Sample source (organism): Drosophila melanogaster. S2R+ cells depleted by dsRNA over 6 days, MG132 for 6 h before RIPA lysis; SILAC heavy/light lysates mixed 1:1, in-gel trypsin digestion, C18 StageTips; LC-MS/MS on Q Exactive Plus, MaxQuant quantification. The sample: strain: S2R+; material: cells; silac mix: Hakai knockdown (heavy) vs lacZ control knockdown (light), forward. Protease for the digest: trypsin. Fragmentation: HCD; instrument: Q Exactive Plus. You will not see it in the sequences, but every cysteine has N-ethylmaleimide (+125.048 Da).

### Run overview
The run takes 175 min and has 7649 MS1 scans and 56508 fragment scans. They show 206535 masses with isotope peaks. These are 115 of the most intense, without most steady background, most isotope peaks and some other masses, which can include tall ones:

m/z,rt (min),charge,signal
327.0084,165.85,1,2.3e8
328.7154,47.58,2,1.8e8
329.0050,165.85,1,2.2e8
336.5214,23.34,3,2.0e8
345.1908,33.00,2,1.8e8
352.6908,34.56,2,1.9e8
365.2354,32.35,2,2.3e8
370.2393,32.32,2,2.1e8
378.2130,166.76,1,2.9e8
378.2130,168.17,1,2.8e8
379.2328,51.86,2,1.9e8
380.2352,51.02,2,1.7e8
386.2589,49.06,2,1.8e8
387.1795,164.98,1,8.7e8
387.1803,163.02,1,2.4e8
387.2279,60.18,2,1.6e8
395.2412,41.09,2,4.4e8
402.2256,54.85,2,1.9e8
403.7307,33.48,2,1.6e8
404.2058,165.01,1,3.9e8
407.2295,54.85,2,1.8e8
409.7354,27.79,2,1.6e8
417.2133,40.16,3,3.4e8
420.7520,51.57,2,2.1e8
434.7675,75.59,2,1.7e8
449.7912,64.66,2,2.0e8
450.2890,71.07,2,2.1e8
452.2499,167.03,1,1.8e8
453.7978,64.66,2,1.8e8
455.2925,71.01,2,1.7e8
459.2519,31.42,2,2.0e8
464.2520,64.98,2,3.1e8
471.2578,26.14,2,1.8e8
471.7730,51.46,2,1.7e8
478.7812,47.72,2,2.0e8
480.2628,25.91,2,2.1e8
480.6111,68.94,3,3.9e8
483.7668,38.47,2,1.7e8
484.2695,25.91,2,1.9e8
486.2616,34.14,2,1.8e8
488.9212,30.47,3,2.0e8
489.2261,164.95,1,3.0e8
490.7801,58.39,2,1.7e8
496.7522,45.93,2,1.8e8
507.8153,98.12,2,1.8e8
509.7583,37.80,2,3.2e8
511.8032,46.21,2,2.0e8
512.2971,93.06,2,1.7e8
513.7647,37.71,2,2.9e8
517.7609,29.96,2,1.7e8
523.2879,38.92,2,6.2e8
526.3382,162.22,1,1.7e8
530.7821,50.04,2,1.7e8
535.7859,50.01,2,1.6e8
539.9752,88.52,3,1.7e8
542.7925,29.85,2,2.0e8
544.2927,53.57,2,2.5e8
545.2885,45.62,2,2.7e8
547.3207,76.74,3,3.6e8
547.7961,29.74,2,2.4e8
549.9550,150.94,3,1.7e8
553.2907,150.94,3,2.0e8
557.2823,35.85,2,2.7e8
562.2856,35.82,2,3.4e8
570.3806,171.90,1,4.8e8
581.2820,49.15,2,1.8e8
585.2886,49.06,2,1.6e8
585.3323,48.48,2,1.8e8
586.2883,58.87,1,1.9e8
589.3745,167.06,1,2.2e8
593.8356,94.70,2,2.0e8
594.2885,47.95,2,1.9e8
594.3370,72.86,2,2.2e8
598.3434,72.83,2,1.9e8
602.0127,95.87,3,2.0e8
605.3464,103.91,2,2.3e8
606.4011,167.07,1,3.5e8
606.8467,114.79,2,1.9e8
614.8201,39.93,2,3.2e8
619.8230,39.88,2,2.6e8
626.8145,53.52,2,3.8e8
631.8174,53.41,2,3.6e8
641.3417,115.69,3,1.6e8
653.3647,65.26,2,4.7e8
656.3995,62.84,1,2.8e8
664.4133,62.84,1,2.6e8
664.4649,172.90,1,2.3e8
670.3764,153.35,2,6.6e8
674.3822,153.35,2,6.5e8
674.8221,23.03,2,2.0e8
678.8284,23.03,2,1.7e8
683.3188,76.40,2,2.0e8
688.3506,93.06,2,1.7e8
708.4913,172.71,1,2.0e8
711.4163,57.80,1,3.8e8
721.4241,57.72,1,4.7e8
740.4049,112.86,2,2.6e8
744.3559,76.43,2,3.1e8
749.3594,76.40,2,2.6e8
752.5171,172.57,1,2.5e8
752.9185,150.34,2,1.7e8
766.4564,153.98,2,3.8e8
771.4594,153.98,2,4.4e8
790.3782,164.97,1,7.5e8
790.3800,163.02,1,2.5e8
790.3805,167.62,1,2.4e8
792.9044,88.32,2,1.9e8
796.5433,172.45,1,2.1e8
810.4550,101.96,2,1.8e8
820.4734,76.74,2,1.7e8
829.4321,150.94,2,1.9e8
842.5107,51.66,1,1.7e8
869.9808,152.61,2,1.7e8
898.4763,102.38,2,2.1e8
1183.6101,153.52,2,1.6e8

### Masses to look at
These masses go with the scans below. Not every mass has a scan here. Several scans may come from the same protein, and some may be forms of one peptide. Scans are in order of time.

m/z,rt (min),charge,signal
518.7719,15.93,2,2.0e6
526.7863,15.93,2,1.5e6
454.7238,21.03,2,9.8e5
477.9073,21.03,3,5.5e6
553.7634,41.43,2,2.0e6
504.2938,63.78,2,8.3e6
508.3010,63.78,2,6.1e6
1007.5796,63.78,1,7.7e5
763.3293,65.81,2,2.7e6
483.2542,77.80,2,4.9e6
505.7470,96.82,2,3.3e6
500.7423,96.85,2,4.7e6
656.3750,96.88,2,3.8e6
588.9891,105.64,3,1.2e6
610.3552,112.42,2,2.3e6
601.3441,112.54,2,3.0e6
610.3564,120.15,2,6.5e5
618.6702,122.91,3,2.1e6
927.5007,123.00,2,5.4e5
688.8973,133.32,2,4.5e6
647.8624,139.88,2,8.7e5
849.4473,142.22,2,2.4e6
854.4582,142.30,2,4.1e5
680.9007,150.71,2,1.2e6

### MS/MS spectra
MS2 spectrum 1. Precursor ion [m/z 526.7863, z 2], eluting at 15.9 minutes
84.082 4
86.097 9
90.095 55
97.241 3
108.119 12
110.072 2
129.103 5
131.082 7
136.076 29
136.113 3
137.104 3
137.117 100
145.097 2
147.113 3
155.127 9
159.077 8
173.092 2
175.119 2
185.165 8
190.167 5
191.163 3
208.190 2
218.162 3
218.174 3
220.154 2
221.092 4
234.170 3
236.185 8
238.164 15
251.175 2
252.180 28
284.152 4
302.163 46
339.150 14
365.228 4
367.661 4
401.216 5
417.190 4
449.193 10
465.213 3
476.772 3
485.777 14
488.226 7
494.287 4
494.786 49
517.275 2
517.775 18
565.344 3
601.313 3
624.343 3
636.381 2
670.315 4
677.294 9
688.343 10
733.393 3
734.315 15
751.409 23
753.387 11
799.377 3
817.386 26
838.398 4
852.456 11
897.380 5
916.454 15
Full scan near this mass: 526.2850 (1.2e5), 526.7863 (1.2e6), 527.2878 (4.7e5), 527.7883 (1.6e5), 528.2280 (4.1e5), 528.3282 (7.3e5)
Fragment annotation: 155.127 = y1; 302.163 = y2; 417.190 = y3; 488.226 = y4; 601.313 = y5; 688.343 = y6; 817.386 = y7; 916.454 = y8; 236.185 = b2; 365.228 = b3; 565.344 = b5; 636.381 = b6; 751.409 = b7; 137.117 = y1-18; 238.164 = y2-64; 284.152 = y2-18; 624.343 = y6-64; 753.387 = y7-64; 799.377 = y7-18; 852.456 = y8-64; 218.174 = b2-18; 733.393 = b7-18; 208.190 = a2; 494.786 = prec-64^2+; 517.775 = prec-18^2+; 86.097 = immonium L/I
Plausible peptides:
- K(+8.01)VESIADM(+15.99)K(+8.01) - 99%
Protein: Vacuolar protein sorting-associated protein 45 (Vps45, Q9VHB5)

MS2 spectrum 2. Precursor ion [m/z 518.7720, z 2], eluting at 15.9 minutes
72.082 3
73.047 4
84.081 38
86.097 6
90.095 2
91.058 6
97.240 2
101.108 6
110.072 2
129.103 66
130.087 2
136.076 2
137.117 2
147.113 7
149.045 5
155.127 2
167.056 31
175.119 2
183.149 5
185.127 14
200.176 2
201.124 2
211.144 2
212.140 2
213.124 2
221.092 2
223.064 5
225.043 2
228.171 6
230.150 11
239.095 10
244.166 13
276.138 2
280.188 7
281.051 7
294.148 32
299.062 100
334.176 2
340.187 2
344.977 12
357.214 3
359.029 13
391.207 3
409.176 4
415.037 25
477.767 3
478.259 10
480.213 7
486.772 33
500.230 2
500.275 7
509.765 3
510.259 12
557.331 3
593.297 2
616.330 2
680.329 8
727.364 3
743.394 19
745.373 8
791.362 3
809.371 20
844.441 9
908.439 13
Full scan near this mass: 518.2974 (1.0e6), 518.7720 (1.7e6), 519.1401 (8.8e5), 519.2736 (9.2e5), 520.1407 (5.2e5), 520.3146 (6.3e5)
Fragment annotation: 147.113 = y1; 294.148 = y2; 409.176 = y3; 480.213 = y4; 593.297 = y5; 680.329 = y6; 809.371 = y7; 908.439 = y8; 228.171 = b2; 357.214 = b3; 557.331 = b5; 743.394 = b7; 129.103 = y1-18; 130.087 = y1-17; 230.150 = y2-64; 276.138 = y2-18; 616.330 = y6-64; 745.373 = y7-64; 791.362 = y7-18; 844.441 = y8-64; 211.144 = b2-17; 340.187 = b3-17; 101.108 = a1; 200.176 = a2; 486.772 = prec-64^2+; 509.765 = prec-18^2+; 510.259 = prec-17^2+; 72.082 = immonium V; 84.081 = immonium K-17; 86.097 = immonium L/I
Plausible peptides:
- KVESIADM(+15.99)K - 99%
Protein: Vacuolar protein sorting-associated protein 45 (Vps45, Q9VHB5)

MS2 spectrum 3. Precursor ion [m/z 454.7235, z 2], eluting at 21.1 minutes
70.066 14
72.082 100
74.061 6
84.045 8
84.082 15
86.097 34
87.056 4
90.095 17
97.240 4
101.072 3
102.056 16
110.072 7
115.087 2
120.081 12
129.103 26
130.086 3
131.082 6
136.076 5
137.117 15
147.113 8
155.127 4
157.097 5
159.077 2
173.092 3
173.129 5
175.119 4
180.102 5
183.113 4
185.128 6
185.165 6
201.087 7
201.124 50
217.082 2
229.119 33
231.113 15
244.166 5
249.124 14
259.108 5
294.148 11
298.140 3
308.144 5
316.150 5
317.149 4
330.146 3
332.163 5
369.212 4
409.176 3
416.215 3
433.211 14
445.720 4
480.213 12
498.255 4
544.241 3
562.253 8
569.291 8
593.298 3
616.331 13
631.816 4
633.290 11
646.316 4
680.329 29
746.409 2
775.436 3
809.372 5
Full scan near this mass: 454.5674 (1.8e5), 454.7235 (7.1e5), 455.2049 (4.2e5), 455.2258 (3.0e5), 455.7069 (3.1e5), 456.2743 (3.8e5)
Compared with scan 2, this peptide measures about 128.10 Da lighter. Recurring here: that scan's y1, y2, y3, y4, y5, y6 and y7. Moved by the same mass: that scan's b3 to 229.119 (b2 here).
Fragment annotation: 147.113 = y1; 294.148 = y2; 409.176 = y3; 480.213 = y4; 593.298 = y5; 680.329 = y6; 809.372 = y7; 229.119 = b2; 316.150 = b3; 129.103 = y1-18; 130.086 = y1-17; 416.215 = y4-64; 616.331 = y6-64; 298.140 = b3-18; 201.124 = a2; 445.720 = prec-18^2+; 185.128 = int IA; 217.082 = int ES; 72.082 = immonium V; 84.045 = immonium E-18; 84.082 = immonium K-17; 86.097 = immonium L/I; 102.056 = immonium E
Plausible peptides:
- VESIADM(+15.99)K - 99%
Protein: Vacuolar protein sorting-associated protein 45 (Vps45, Q9VHB5)

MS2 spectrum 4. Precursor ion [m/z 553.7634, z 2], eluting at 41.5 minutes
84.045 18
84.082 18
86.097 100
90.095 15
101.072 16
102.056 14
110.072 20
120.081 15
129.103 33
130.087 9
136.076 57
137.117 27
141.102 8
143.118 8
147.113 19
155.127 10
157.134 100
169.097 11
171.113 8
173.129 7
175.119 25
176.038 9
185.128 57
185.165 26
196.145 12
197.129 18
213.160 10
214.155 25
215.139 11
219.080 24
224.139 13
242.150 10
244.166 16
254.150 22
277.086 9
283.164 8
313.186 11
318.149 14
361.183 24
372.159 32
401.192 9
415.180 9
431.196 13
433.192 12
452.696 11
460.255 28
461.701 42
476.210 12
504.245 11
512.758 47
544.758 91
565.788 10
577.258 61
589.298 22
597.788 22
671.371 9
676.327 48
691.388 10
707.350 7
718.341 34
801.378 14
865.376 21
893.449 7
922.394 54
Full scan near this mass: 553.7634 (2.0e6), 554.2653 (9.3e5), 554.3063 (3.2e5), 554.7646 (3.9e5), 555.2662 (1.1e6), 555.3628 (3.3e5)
Fragment annotation: 185.128 = y1; 313.186 = y2; 460.255 = y3; 589.298 = y4; 718.341 = y5; 865.376 = y6; 433.192 = y6^2+; 242.150 = b2; 922.394 = b7; 801.378 = y6-64; 401.192 = y6-64^2+; 224.139 = b2-18; 372.159 = b3-17; 101.072 = a1; 214.155 = a2; 544.758 = prec-18^2+; 84.045 = immonium E-18; 86.097 = immonium L/I; 102.056 = immonium E; 120.081 = immonium F
Plausible peptides:
- QLM(+15.99)EEFQR(+10.01) - 99%
Protein: Vacuolar protein sorting-associated protein 45 (Vps45, Q9VHB5)

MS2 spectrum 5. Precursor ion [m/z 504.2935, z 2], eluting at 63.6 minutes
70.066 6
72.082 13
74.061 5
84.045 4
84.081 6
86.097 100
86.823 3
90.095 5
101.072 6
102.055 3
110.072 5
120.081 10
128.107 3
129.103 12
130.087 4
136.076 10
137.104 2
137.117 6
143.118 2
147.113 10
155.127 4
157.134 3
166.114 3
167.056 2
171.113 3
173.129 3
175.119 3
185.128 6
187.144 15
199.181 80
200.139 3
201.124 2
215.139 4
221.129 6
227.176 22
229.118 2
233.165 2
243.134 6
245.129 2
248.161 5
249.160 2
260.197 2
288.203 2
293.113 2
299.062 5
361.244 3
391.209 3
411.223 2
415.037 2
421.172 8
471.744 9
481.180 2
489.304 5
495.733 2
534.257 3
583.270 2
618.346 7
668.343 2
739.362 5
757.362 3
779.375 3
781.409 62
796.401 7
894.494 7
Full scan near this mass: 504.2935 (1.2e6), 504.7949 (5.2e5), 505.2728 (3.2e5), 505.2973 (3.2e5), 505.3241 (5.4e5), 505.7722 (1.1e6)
Fragment annotation: 147.113 = y1; 248.161 = y2; 361.244 = y3; 489.304 = y4; 618.346 = y5; 781.409 = y6; 391.209 = y6^2+; 894.494 = y7; 227.176 = b2; 129.103 = y1-18; 130.087 = y1-17; 199.181 = a2; 187.144 = int IT-28; 215.139 = int IT; 293.113 = int YE; 421.172 = int YEQ; 534.257 = int IYEQ; 74.061 = immonium T; 84.045 = immonium E-18; 84.081 = immonium K-17; 86.097 = immonium L/I; 101.072 = immonium Q; 102.055 = immonium E; 136.076 = immonium Y
Plausible peptides:
- LIYEQITK - 99%
Protein: Vacuolar protein sorting-associated protein 45 (Vps45, Q9VHB5)

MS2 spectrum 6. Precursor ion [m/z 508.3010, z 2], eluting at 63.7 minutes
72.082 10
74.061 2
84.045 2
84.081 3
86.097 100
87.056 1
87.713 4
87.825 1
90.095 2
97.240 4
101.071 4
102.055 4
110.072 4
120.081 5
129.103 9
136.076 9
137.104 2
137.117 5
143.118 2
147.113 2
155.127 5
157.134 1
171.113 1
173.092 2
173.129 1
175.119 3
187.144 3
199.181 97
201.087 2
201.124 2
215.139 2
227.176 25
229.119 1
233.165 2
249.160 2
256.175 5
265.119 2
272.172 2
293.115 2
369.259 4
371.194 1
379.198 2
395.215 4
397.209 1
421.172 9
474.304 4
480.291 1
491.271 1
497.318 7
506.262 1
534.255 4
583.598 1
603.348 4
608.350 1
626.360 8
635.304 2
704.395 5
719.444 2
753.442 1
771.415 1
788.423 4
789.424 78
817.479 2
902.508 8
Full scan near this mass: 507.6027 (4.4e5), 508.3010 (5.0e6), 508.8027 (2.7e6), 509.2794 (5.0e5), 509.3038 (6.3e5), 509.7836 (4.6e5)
Against scan 5, the neutral mass is about 8.01 Da heavier. Shared peaks include that scan's b2. Moved by the same mass: that scan's y1 to 155.127, y2 to 256.175, y3 to 369.259, y4 to 497.318, y5 to 626.360.
Fragment annotation: 155.127 = y1; 256.175 = y2; 369.259 = y3; 497.318 = y4; 249.160 = y4^2+; 626.360 = y5; 789.424 = y6; 395.215 = y6^2+; 902.508 = y7; 227.176 = b2; 137.117 = y1-18; 480.291 = y4-17; 608.350 = y5-18; 771.415 = y6-18; 199.181 = a2; 187.144 = int IT-28; 215.139 = int IT; 265.119 = int YE-28; 293.115 = int YE; 371.194 = int EQI; 421.172 = int YEQ; 534.255 = int IYEQ; 74.061 = immonium T; 84.045 = immonium E-18; 86.097 = immonium L/I; 101.071 = immonium Q; 102.055 = immonium E; 136.076 = immonium Y
Plausible peptides:
- LIYEQITK(+8.01) - 99%
Protein: Vacuolar protein sorting-associated protein 45 (Vps45, Q9VHB5)

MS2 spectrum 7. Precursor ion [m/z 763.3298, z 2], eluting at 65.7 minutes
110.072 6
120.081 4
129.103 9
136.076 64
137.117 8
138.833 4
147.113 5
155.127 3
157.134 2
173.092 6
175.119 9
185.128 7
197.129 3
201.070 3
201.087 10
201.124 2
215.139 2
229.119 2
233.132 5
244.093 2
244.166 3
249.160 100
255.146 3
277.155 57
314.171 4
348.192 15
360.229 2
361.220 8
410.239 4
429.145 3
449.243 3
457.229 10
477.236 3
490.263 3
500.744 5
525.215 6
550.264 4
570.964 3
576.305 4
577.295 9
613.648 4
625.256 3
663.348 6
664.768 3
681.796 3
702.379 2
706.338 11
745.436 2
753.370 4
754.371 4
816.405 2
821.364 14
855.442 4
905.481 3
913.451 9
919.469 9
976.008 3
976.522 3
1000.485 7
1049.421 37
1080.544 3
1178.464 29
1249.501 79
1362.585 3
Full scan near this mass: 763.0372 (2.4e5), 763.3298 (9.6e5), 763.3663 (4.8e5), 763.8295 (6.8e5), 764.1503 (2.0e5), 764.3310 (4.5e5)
Fragment annotation: 175.119 = y1; 361.220 = y3; 490.263 = y4; 577.295 = y5; 706.338 = y6; 821.364 = y7; 1049.421 = y8; 525.215 = y8^2+; 1178.464 = y9; 1249.501 = y10; 625.256 = y10^2+; 1362.585 = y11; 681.796 = y11^2+; 277.155 = b2; 348.192 = b3; 477.236 = b4; 249.160 = a2; 449.243 = a4; 157.134 = int LA-28; 173.092 = int AE-28; 185.128 = int LA; 201.087 = int AE; 314.171 = int LAE; 429.145 = int AEC; 136.076 = immonium Y
Plausible peptides:
- YLAECDESESVR - 99%
Protein: Vacuolar protein sorting-associated protein 45 (Vps45, Q9VHB5)

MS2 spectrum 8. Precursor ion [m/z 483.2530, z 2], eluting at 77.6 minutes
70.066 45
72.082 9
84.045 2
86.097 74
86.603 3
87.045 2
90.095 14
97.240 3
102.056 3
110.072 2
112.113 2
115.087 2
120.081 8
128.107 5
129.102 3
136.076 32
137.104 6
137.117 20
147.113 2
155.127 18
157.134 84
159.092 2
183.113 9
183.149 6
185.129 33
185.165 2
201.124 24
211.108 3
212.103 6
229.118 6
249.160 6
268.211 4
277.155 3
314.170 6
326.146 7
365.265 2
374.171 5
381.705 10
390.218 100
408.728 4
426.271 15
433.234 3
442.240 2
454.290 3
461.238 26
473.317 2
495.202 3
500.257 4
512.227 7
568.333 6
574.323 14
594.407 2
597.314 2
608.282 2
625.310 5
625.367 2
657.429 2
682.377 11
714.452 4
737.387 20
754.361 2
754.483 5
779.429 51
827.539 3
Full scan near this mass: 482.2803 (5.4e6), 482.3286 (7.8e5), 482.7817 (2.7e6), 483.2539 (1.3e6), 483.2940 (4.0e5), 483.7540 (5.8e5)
Fragment annotation: 185.129 = y1; 314.170 = y2; 461.238 = y3; 574.323 = y4; 737.387 = y5; 229.118 = b2; 211.108 = b2-18; 374.171 = b3-18; 102.056 = a1; 201.124 = a2; 72.082 = immonium V; 84.045 = immonium E-18; 86.097 = immonium L/I; 120.081 = immonium F; 136.076 = immonium Y
Plausible peptides:
- EVYLFER(+10.01) - 99%
Protein: Vacuolar protein sorting-associated protein 45 (Vps45, Q9VHB5)

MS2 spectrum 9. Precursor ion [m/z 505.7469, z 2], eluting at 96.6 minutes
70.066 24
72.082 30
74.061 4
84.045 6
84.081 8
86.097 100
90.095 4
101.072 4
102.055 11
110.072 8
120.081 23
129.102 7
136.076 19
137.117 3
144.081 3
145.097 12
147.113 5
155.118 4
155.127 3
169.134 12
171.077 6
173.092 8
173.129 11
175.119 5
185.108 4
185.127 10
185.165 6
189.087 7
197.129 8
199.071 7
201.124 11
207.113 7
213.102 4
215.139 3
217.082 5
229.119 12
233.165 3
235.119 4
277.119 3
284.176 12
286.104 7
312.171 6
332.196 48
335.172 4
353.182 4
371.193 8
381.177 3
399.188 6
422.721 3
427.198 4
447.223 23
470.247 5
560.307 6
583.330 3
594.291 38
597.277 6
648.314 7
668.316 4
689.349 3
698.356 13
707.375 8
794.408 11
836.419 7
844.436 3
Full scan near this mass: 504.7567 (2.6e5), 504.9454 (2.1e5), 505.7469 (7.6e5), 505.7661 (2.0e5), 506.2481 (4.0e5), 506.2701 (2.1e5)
Fragment annotation: 185.127 = y1; 332.196 = y2; 447.223 = y3; 594.291 = y4; 707.375 = y5; 794.408 = y6; 217.082 = b2; 199.071 = b2-18; 286.104 = b3-18; 399.188 = b4-18; 102.055 = a1; 189.087 = a2; 173.129 = int SL-28; 201.124 = int SL; 84.045 = immonium E-18; 86.097 = immonium L/I; 120.081 = immonium F
Plausible peptides:
- ESSLFDFR(+10.01) - 99%
Protein: Vacuolar protein sorting-associated protein 45 (Vps45, Q9VHB5)

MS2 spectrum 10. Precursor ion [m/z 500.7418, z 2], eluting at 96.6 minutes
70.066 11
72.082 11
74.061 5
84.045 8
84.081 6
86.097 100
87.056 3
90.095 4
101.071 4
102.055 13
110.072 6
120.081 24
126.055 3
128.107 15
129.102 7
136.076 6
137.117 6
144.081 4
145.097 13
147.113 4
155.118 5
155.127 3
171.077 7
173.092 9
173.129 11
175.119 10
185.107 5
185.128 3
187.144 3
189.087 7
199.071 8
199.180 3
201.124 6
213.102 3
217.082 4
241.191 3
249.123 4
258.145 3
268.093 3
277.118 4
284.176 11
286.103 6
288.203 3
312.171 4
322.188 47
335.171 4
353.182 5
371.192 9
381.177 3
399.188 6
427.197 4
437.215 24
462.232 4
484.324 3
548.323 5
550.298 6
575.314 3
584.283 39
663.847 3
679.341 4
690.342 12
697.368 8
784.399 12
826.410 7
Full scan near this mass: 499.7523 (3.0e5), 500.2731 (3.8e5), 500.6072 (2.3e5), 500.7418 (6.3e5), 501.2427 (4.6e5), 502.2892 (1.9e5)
Relative to scan 9, the neutral mass is about 10.01 Da lighter. Recurring here: scan 9's b2. Moved by the same mass: that scan's y1 to 175.119, y2 to 322.188, y3 to 437.215, y4 to 584.283, y5 to 697.368.
Fragment annotation: 175.119 = y1; 322.188 = y2; 437.215 = y3; 584.283 = y4; 697.368 = y5; 784.399 = y6; 217.082 = b2; 199.071 = b2-18; 286.103 = b3-18; 399.188 = b4-18; 102.055 = a1; 189.087 = a2; 173.129 = int SL-28; 201.124 = int SL; 84.045 = immonium E-18; 86.097 = immonium L/I; 120.081 = immonium F
Plausible peptides:
- ESSLFDFR - 99%
Protein: Vacuolar protein sorting-associated protein 45 (Vps45, Q9VHB5)

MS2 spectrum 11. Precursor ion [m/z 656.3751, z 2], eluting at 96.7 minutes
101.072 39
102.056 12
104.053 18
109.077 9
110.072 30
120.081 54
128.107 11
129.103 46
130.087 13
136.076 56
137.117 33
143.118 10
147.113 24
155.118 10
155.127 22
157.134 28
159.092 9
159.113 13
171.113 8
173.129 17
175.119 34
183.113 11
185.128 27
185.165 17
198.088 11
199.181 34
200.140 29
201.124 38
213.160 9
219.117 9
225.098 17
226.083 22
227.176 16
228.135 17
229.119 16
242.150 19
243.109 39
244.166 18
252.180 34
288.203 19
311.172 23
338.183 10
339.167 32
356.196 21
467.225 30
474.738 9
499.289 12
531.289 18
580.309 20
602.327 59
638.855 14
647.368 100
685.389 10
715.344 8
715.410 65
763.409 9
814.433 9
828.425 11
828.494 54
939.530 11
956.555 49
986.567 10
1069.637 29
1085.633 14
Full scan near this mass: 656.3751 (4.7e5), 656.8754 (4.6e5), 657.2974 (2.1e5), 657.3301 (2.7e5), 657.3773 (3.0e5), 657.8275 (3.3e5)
Fragment annotation: 175.119 = y1; 288.203 = y2; 531.289 = y4; 602.327 = y5; 715.410 = y6; 828.494 = y7; 956.555 = y8; 1069.637 = y9; 243.109 = b2; 356.196 = b3; 939.530 = y8-17; 225.098 = b2-18; 226.083 = b2-17; 338.183 = b3-18; 339.167 = b3-17; 467.225 = b4-17; 580.309 = b5-17; 101.072 = a1; 647.368 = prec-18^2+; 157.134 = int LA-28; 185.128 = int LA; 199.181 = int LL-28; 200.140 = int NI-28; 227.176 = int LL; 228.135 = int NI; 242.150 = int IQ; 102.056 = immonium E
Plausible peptides:
- QNIQLLANELR - 99%
Protein: Vacuolar protein sorting-associated protein 45 (Vps45, Q9VHB5)

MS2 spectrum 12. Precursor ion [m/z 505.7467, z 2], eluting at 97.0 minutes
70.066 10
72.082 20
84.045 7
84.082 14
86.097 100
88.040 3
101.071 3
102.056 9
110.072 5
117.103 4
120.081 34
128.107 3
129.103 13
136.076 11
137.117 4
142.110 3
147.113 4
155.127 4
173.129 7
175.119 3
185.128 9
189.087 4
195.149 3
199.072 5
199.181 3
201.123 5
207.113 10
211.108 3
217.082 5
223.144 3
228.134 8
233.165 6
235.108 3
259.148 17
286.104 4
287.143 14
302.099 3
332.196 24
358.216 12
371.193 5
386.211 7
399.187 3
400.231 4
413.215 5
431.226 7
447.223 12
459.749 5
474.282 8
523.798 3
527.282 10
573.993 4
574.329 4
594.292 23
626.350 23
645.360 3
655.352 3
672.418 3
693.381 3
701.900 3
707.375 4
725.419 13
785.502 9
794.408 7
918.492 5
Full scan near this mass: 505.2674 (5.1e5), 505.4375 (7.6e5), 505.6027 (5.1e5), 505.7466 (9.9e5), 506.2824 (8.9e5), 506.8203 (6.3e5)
Same precursor as scan 9 and at about the same time. The peaks in common include that scan's b2, y1, y2, y3, y4, y5 and y6.
Fragment annotation: 185.128 = y1; 332.196 = y2; 447.223 = y3; 594.292 = y4; 707.375 = y5; 794.408 = y6; 217.082 = b2; 199.072 = b2-18; 286.104 = b3-18; 399.187 = b4-18; 102.056 = a1; 189.087 = a2; 173.129 = int SL-28; 201.123 = int SL; 84.045 = immonium E-18; 86.097 = immonium L/I; 88.040 = immonium D; 120.081 = immonium F
Plausible peptides:
- ESSLFDFR(+10.01) - 99%
Protein: Vacuolar protein sorting-associated protein 45 (Vps45, Q9VHB5)

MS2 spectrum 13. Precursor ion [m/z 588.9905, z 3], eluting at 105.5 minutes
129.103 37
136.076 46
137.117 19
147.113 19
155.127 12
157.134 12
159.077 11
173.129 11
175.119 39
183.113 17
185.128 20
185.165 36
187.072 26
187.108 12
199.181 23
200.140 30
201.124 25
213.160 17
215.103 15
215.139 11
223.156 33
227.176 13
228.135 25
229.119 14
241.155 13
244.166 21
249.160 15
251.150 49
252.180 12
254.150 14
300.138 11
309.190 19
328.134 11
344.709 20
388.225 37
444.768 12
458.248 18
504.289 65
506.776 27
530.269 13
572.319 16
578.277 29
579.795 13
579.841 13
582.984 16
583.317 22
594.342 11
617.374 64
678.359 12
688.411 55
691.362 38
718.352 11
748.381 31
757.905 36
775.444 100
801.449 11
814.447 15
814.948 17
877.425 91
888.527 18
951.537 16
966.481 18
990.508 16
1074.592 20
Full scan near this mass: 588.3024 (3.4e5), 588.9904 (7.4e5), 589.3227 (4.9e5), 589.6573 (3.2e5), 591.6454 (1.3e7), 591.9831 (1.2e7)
Fragment annotation: 175.119 = y1; 504.289 = y4; 617.374 = y5; 309.190 = y5^2+; 688.411 = y6; 344.709 = y6^2+; 775.444 = y7; 388.225 = y7^2+; 888.527 = y8; 444.768 = y8^2+; 1074.592 = y10; 594.342 = y11^2+; 757.905 = y13^2+; 814.447 = y14^2+; 251.150 = b2; 578.277 = b4; 691.362 = b5; 748.381 = b6; 877.425 = b7; 990.508 = b8; 530.269 = b9-18^2+; 223.156 = a2; 582.984 = prec-18^3+; 157.134 = int AL-28; 159.077 = int SA; 173.129 = int LS-28; 183.113 = int LS-18; 185.128 = int AL; 185.165 = int VI-28; 187.072 = int GE; 201.124 = int LS; 213.160 = int VI; 300.138 = int CV-28; 328.134 = int CV; 583.317 = prec-18^3+ iso1; 814.948 = y14^2+ iso1
Plausible peptides:
- HLCVIGELSALSNKR - 90%
Protein: Vacuolar protein sorting-associated protein 45 (Vps45, Q9VHB5)

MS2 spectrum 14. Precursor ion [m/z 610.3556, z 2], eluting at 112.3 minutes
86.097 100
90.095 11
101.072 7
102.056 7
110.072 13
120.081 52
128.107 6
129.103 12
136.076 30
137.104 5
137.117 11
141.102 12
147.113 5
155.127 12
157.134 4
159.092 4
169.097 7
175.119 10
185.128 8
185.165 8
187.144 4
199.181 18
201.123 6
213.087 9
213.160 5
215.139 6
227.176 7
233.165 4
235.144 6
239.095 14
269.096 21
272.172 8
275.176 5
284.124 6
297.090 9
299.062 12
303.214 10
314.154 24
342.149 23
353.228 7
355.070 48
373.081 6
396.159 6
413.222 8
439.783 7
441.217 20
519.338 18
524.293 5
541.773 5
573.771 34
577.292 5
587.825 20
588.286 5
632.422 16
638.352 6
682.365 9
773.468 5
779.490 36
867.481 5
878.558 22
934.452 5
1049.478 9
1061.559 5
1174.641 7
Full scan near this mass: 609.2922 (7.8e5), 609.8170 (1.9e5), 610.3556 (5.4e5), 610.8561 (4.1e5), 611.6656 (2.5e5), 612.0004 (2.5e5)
Fragment annotation: 155.127 = y1; 353.228 = y3; 519.338 = y4; 632.422 = y5; 779.490 = y6; 878.558 = y7; 439.783 = y7^2+; 342.149 = b2; 441.217 = b3; 588.286 = b4; 867.481 = b6; 137.117 = y1-18; 524.293 = b8-18^2+; 314.154 = a2; 413.222 = a3; 185.165 = int IV-28; 213.160 = int IV; 86.097 = immonium L/I; 120.081 = immonium F
Plausible peptides:
- CIVFIR(+10.01)PTK(+8.01) - 99%
Protein: Vacuolar protein sorting-associated protein 45 (Vps45, Q9VHB5)

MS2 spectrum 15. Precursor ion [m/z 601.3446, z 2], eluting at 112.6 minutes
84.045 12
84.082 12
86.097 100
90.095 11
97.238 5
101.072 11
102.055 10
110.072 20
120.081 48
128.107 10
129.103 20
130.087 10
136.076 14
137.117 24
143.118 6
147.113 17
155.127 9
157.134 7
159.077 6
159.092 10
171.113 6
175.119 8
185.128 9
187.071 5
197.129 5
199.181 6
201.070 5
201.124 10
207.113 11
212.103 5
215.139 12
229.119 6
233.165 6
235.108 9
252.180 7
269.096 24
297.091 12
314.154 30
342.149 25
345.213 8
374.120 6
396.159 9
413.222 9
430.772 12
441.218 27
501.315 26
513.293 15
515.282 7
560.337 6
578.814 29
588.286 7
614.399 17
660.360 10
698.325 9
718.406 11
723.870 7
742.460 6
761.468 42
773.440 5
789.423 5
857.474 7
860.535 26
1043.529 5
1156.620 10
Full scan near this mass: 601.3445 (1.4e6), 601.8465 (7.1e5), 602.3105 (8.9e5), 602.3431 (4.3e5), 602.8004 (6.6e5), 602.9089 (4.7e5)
Relative to scan 14, this peptide measures about 18.02 Da lighter. The peaks in common include that scan's b2, b3 and b4. Moved by the same mass, divided by the ion's charge: scan 14's y4 to 501.315, y5 to 614.399, y6 to 761.468, y7 to 860.535, y7^2+ to 430.772.
Fragment annotation: 147.113 = y1; 345.213 = y3; 501.315 = y4; 614.399 = y5; 761.468 = y6; 860.535 = y7; 430.772 = y7^2+; 342.149 = b2; 441.218 = b3; 588.286 = b4; 857.474 = b6; 129.103 = y1-18; 130.087 = y1-17; 201.070 = a1; 314.154 = a2; 413.222 = a3; 84.082 = immonium K-17; 86.097 = immonium L/I; 120.081 = immonium F
Plausible peptides:
- CIVFIRPTK - 99%
Protein: Vacuolar protein sorting-associated protein 45 (Vps45, Q9VHB5)

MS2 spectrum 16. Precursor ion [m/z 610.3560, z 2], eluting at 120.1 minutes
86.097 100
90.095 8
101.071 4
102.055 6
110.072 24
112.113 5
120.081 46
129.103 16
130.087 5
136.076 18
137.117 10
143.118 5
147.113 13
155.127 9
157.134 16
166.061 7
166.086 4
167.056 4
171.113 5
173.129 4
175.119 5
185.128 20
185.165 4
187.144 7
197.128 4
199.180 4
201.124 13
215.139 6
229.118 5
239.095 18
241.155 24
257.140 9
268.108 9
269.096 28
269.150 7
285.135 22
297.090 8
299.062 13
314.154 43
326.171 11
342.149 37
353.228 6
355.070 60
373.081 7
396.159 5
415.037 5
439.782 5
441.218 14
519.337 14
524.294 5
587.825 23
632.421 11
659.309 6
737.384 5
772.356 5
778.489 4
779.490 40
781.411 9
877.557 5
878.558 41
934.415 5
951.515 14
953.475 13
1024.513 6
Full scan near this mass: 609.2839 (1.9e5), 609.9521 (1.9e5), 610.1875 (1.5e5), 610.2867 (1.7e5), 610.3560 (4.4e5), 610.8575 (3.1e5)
The same precursor as scan 14, but 8 min later. The peaks in common include scan 14's b3, y1, y3, y4, y5, y6, y7 and y7^2+.
Fragment annotation: 155.127 = y1; 353.228 = y3; 519.337 = y4; 632.421 = y5; 779.490 = y6; 878.558 = y7; 439.782 = y7^2+; 342.149 = b2; 441.218 = b3; 137.117 = y1-18; 524.294 = b8-18^2+; 314.154 = a2; 86.097 = immonium L/I; 120.081 = immonium F
Plausible peptides:
- CIVFIR(+10.01)PTK(+8.01) - 99%
Protein: Vacuolar protein sorting-associated protein 45 (Vps45, Q9VHB5)

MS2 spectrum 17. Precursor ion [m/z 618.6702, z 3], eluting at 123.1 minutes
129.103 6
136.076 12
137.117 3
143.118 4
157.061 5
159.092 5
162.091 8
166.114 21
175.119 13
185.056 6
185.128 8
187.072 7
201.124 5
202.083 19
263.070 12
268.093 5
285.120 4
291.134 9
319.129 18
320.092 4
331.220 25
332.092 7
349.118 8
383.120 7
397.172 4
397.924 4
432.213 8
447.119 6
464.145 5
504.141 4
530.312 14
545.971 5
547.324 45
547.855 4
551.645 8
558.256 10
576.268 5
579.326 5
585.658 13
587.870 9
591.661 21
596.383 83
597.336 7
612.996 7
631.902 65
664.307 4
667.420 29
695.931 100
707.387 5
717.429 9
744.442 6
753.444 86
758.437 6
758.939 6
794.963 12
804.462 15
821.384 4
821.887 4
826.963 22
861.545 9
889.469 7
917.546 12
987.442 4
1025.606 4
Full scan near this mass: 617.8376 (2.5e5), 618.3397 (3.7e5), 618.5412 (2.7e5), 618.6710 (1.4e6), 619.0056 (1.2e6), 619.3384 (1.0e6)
Fragment annotation: 175.119 = y1; 331.220 = y2; 166.114 = y2^2+; 547.855 = y9^2+; 596.383 = y10^2+; 631.902 = y11^2+; 667.420 = y12^2+; 695.931 = y13^2+; 753.444 = y14^2+; 826.963 = y15^2+; 551.645 = y15^3+; 202.083 = b2; 349.118 = b3; 464.145 = b4; 587.870 = y10-17^2+; 744.442 = y14-18^2+; 794.963 = y15-64^2+; 185.056 = b2-17; 285.120 = b3-64; 332.092 = b3-17; 447.119 = b4-17; 504.141 = b5-17; 597.336 = prec-64^3+; 612.996 = prec-17^3+; 263.070 = int M(+15.99)D; 320.092 = int M(+15.99)DG
Plausible peptides:
- SNM(+15.99)DGAAPPLLLVLDRR - 99%
Protein: Vacuolar protein sorting-associated protein 45 (Vps45, Q9VHB5)

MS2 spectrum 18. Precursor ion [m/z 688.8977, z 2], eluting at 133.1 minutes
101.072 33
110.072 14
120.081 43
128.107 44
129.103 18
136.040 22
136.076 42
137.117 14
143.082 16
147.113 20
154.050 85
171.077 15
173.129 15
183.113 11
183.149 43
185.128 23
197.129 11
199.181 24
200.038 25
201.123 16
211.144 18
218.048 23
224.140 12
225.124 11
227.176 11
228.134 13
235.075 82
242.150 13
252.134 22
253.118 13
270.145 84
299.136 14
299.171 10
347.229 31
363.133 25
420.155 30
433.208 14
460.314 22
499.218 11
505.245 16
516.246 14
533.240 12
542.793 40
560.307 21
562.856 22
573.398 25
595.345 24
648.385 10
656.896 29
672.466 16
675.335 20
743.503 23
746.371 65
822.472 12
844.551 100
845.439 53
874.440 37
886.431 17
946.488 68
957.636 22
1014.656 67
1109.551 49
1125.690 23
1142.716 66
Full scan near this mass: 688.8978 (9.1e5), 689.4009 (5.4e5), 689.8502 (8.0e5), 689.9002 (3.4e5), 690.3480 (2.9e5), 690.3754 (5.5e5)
Fragment annotation: 147.113 = y1; 347.229 = y3; 460.314 = y4; 573.398 = y5; 672.466 = y6; 743.503 = y7; 844.551 = y8; 957.636 = y9; 1014.656 = y10; 1142.716 = y11; 235.075 = b2; 363.133 = b3; 420.155 = b4; 533.240 = b5; 129.103 = y1-18; 1125.690 = y11-17; 562.856 = y11-18^2+; 171.077 = b2-64; 299.136 = b3-64; 505.245 = a5; 656.896 = prec-64^2+; 299.171 = int QGI; 101.072 = immonium Q
Plausible peptides:
- SM(+15.99)QGITAVLLSLK - 99%
Protein: Vacuolar protein sorting-associated protein 45 (Vps45, Q9VHB5)

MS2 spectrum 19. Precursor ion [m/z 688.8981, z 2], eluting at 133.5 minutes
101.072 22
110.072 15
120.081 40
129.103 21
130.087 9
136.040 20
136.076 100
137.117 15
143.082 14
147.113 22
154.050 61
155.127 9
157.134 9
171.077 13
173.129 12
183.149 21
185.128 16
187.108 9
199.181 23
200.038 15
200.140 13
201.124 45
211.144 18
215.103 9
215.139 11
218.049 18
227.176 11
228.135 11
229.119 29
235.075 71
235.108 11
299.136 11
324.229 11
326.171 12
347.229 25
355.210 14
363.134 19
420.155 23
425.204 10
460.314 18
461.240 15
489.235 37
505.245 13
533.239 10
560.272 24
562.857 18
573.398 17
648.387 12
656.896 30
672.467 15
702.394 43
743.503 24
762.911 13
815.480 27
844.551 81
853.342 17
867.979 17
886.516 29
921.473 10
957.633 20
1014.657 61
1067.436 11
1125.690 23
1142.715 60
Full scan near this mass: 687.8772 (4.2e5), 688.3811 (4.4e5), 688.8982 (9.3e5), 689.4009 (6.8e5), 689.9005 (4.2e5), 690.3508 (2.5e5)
Same precursor as scan 18 and at about the same time. Shared peaks include scan 18's y4, y5, y6, y7, y8, y9, y10 and y11.
Fragment annotation: 147.113 = y1; 347.229 = y3; 460.314 = y4; 573.398 = y5; 672.467 = y6; 743.503 = y7; 844.551 = y8; 957.633 = y9; 1014.657 = y10; 1142.715 = y11; 235.075 = b2; 363.134 = b3; 420.155 = b4; 533.239 = b5; 129.103 = y1-18; 130.087 = y1-17; 1125.690 = y11-17; 562.857 = y11-18^2+; 171.077 = b2-64; 299.136 = b3-64; 505.245 = a5; 656.896 = prec-64^2+; 101.072 = immonium Q
Plausible peptides:
- SM(+15.99)QGITAVLLSLK - 99%
Protein: Vacuolar protein sorting-associated protein 45 (Vps45, Q9VHB5)

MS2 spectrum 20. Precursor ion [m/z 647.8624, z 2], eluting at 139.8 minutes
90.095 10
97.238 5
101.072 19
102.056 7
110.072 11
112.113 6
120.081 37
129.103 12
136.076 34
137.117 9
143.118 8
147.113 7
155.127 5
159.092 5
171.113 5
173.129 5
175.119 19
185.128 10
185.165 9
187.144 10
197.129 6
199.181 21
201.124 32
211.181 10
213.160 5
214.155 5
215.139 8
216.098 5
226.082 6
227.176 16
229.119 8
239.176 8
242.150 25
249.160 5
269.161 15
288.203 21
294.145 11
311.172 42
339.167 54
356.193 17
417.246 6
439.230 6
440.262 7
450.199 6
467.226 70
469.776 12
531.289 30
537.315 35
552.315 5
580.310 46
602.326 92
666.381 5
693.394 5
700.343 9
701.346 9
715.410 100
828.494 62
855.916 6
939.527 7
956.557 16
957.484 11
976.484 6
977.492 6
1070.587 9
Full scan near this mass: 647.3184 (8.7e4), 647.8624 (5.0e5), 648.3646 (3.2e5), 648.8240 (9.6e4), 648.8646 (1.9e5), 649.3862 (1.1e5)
Against scan 11, the neutral mass is about 17.03 Da lighter. Recurring here: that scan's y1, y2, y4, y5, y6, y7 and y8. Moved by the same mass: that scan's b2 to 226.082, b3 to 339.167.
Fragment annotation: 175.119 = y1; 288.203 = y2; 417.246 = y3; 531.289 = y4; 602.326 = y5; 715.410 = y6; 828.494 = y7; 956.557 = y8; 226.082 = b2; 339.167 = b3; 467.226 = b4; 580.310 = b5; 693.394 = b6; 939.527 = y8-17; 469.776 = y8-18^2+; 450.199 = b4-17; 311.172 = a3; 439.230 = a4; 552.315 = a5; 185.128 = int LA; 199.181 = int LL-28; 214.155 = int IQ-28; 227.176 = int LL; 242.150 = int IQ; 356.193 = int NIQ; 101.072 = immonium Q; 102.056 = immonium E
Plausible peptides:
- (-17.03)-QNIQLLANELR - 99%
Protein: Vacuolar protein sorting-associated protein 45 (Vps45, Q9VHB5)

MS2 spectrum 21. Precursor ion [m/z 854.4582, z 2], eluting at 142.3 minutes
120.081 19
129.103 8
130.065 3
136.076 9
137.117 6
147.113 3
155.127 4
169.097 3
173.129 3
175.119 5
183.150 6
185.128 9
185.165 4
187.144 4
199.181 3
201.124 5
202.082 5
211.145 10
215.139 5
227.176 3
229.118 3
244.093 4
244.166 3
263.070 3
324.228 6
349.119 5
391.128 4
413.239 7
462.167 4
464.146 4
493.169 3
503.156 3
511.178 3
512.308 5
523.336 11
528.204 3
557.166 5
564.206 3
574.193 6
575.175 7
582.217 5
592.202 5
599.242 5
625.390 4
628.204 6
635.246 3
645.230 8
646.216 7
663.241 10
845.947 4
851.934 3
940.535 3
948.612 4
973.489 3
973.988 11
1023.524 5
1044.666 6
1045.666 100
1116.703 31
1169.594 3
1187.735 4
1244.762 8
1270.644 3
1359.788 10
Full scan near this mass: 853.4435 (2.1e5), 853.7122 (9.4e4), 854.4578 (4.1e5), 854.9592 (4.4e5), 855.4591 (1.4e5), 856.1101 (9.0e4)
Relative to scan 17, the neutral mass is about 146.09 Da lighter. The peaks in common include scan 17's b2, b3 and b4. Shifted by that mass, divided by the ion's charge: that scan's y2 to 185.128 (y1 here), y10^2+ to 523.336 (y9^2+ here).
Fragment annotation: 185.128 = y1; 413.239 = y3; 512.308 = y4; 625.390 = y5; 948.612 = y8; 1045.666 = y9; 523.336 = y9^2+; 1116.703 = y10; 1187.735 = y11; 1244.762 = y12; 1359.788 = y13; 202.082 = b2; 349.119 = b3; 464.146 = b4; 592.202 = b6; 663.241 = b7; 503.156 = b5-18; 528.204 = b6-64; 574.193 = b6-18; 575.175 = b6-17; 599.242 = b7-64; 645.230 = b7-18; 646.216 = b7-17; 564.206 = a6; 635.246 = a7; 845.947 = prec-17^2+; 169.097 = int AP; 183.150 = int PL-28; 199.181 = int LL-28; 201.124 = int LD-28; 211.145 = int PL; 227.176 = int LL; 229.118 = int LD; 244.093 = int DGA; 263.070 = int M(+15.99)D; 324.228 = int PLL; 391.128 = int M(+15.99)DGA
Plausible peptides:
- SNM(+15.99)DGAAPPLLLVLDR(+10.01) - 99%
Protein: Vacuolar protein sorting-associated protein 45 (Vps45, Q9VHB5)

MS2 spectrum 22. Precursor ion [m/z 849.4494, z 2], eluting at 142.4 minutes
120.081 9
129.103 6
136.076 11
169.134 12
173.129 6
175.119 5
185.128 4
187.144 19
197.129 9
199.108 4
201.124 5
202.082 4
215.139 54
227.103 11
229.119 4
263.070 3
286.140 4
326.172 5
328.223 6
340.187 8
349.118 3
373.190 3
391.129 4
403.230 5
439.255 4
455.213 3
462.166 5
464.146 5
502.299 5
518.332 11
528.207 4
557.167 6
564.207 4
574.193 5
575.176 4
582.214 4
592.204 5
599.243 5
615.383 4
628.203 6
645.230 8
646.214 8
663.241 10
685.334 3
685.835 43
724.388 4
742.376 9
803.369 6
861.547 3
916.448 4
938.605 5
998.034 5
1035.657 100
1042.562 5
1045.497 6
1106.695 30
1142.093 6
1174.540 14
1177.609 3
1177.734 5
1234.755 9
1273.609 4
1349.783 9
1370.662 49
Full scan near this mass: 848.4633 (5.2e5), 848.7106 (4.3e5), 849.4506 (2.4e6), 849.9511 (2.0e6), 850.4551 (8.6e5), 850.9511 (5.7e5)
Compared with scan 21, this peptide measures about 10.02 Da lighter. The peaks in common include that scan's b2, b3, b4, b6 and b7. Moved by the same mass: scan 21's y3 to 403.230, y4 to 502.299, y5 to 615.383, y8 to 938.605, y9 to 1035.657.
Fragment annotation: 175.119 = y1; 403.230 = y3; 502.299 = y4; 615.383 = y5; 938.605 = y8; 1035.657 = y9; 518.332 = y9^2+; 1106.695 = y10; 1177.734 = y11; 1234.755 = y12; 1349.783 = y13; 202.082 = b2; 349.118 = b3; 464.146 = b4; 592.204 = b6; 663.241 = b7; 528.207 = b6-64; 574.193 = b6-18; 575.176 = b6-17; 599.243 = b7-64; 645.230 = b7-18; 646.214 = b7-17; 564.207 = a6; 391.129 = int M(+15.99)DGA
Plausible peptides:
- SNM(+15.99)DGAAPPLLLVLDR - 99%
Protein: Vacuolar protein sorting-associated protein 45 (Vps45, Q9VHB5)

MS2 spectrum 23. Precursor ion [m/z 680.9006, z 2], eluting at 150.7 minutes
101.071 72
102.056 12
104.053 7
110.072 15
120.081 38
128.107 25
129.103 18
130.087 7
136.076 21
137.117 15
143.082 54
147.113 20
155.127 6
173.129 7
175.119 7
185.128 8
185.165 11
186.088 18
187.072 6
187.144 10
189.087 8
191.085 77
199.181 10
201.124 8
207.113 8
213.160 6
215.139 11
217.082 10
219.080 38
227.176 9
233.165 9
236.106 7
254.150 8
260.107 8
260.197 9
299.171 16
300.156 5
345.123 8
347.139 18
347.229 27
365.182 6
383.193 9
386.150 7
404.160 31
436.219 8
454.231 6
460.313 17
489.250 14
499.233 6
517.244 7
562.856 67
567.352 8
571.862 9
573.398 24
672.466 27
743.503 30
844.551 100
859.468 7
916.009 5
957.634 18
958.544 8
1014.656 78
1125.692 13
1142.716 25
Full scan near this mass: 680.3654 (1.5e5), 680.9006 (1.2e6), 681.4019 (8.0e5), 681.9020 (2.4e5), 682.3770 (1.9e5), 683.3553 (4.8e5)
Compared with scan 18, this peptide measures about 15.99 Da lighter. Shared peaks include that scan's y4, y5, y6, y7, y8, y9, y10 and y11. Moved by the same mass: that scan's b2 to 219.080, b3 to 347.139, b4 to 404.160, b5 to 517.244.
Fragment annotation: 147.113 = y1; 260.197 = y2; 347.229 = y3; 460.313 = y4; 573.398 = y5; 672.466 = y6; 743.503 = y7; 844.551 = y8; 957.634 = y9; 1014.656 = y10; 1142.716 = y11; 571.862 = y11^2+; 219.080 = b2; 347.139 = b3; 404.160 = b4; 517.244 = b5; 129.103 = y1-18; 130.087 = y1-17; 1125.692 = y11-17; 562.856 = y11-18^2+; 386.150 = b4-18; 499.233 = b5-18; 191.085 = a2; 489.250 = a5; 173.129 = int LS-28; 185.165 = int VL-28; 186.088 = int QG; 187.144 = int IT-28; 199.181 = int LL-28; 201.124 = int LS; 213.160 = int VL; 215.139 = int IT; 227.176 = int LL; 260.107 = int MQ; 299.171 = int QGI; 101.071 = immonium Q; 104.053 = immonium M
Plausible peptides:
- SMQGITAVLLSLK - 99%
Protein: Vacuolar protein sorting-associated protein 45 (Vps45, Q9VHB5)

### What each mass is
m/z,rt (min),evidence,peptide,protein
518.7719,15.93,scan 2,KVESIADM(+15.99)K,Vps45
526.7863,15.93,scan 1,K(+8.01)VESIADM(+15.99)K(+8.01),Vps45
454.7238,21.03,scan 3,VESIADM(+15.99)K,Vps45
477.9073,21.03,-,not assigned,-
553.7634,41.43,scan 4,QLM(+15.99)EEFQR(+10.01),Vps45
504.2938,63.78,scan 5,LIYEQITK,Vps45
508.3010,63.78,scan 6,LIYEQITK(+8.01),Vps45
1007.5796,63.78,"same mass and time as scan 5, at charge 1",LIYEQITK,Vps45
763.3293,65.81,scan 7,YLAECDESESVR,Vps45
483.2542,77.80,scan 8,EVYLFER(+10.01),Vps45
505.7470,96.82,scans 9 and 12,ESSLFDFR(+10.01),Vps45
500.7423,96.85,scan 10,ESSLFDFR,Vps45
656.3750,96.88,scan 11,QNIQLLANELR,Vps45
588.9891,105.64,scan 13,HLCVIGELSALSNKR,Vps45
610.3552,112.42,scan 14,CIVFIR(+10.01)PTK(+8.01),Vps45
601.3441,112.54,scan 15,CIVFIRPTK,Vps45
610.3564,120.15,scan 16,CIVFIR(+10.01)PTK(+8.01),Vps45
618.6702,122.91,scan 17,SNM(+15.99)DGAAPPLLLVLDRR,Vps45
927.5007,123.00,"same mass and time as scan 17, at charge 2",SNM(+15.99)DGAAPPLLLVLDRR,Vps45
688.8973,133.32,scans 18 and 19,SM(+15.99)QGITAVLLSLK,Vps45
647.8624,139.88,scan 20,(-17.03)-QNIQLLANELR,Vps45
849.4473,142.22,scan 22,SNM(+15.99)DGAAPPLLLVLDR,Vps45
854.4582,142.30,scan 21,SNM(+15.99)DGAAPPLLLVLDR(+10.01),Vps45
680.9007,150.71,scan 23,SMQGITAVLLSLK,Vps45

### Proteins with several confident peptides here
- Scans 1, 2, 3, 4, 5, 6, 7, 8, 9, 10, 11, 12, 13, 14, 15, 16, 17, 18, 19, 20, 21, 22 and 23: 13 peptides of Vacuolar protein sorting-associated protein 45 (Vps45, Q9VHB5). These scans cover residues 48-54, 69-88, 110-121, 159-171, 191-223, 293-300, 307-315 and 334-348 of its 574 residues.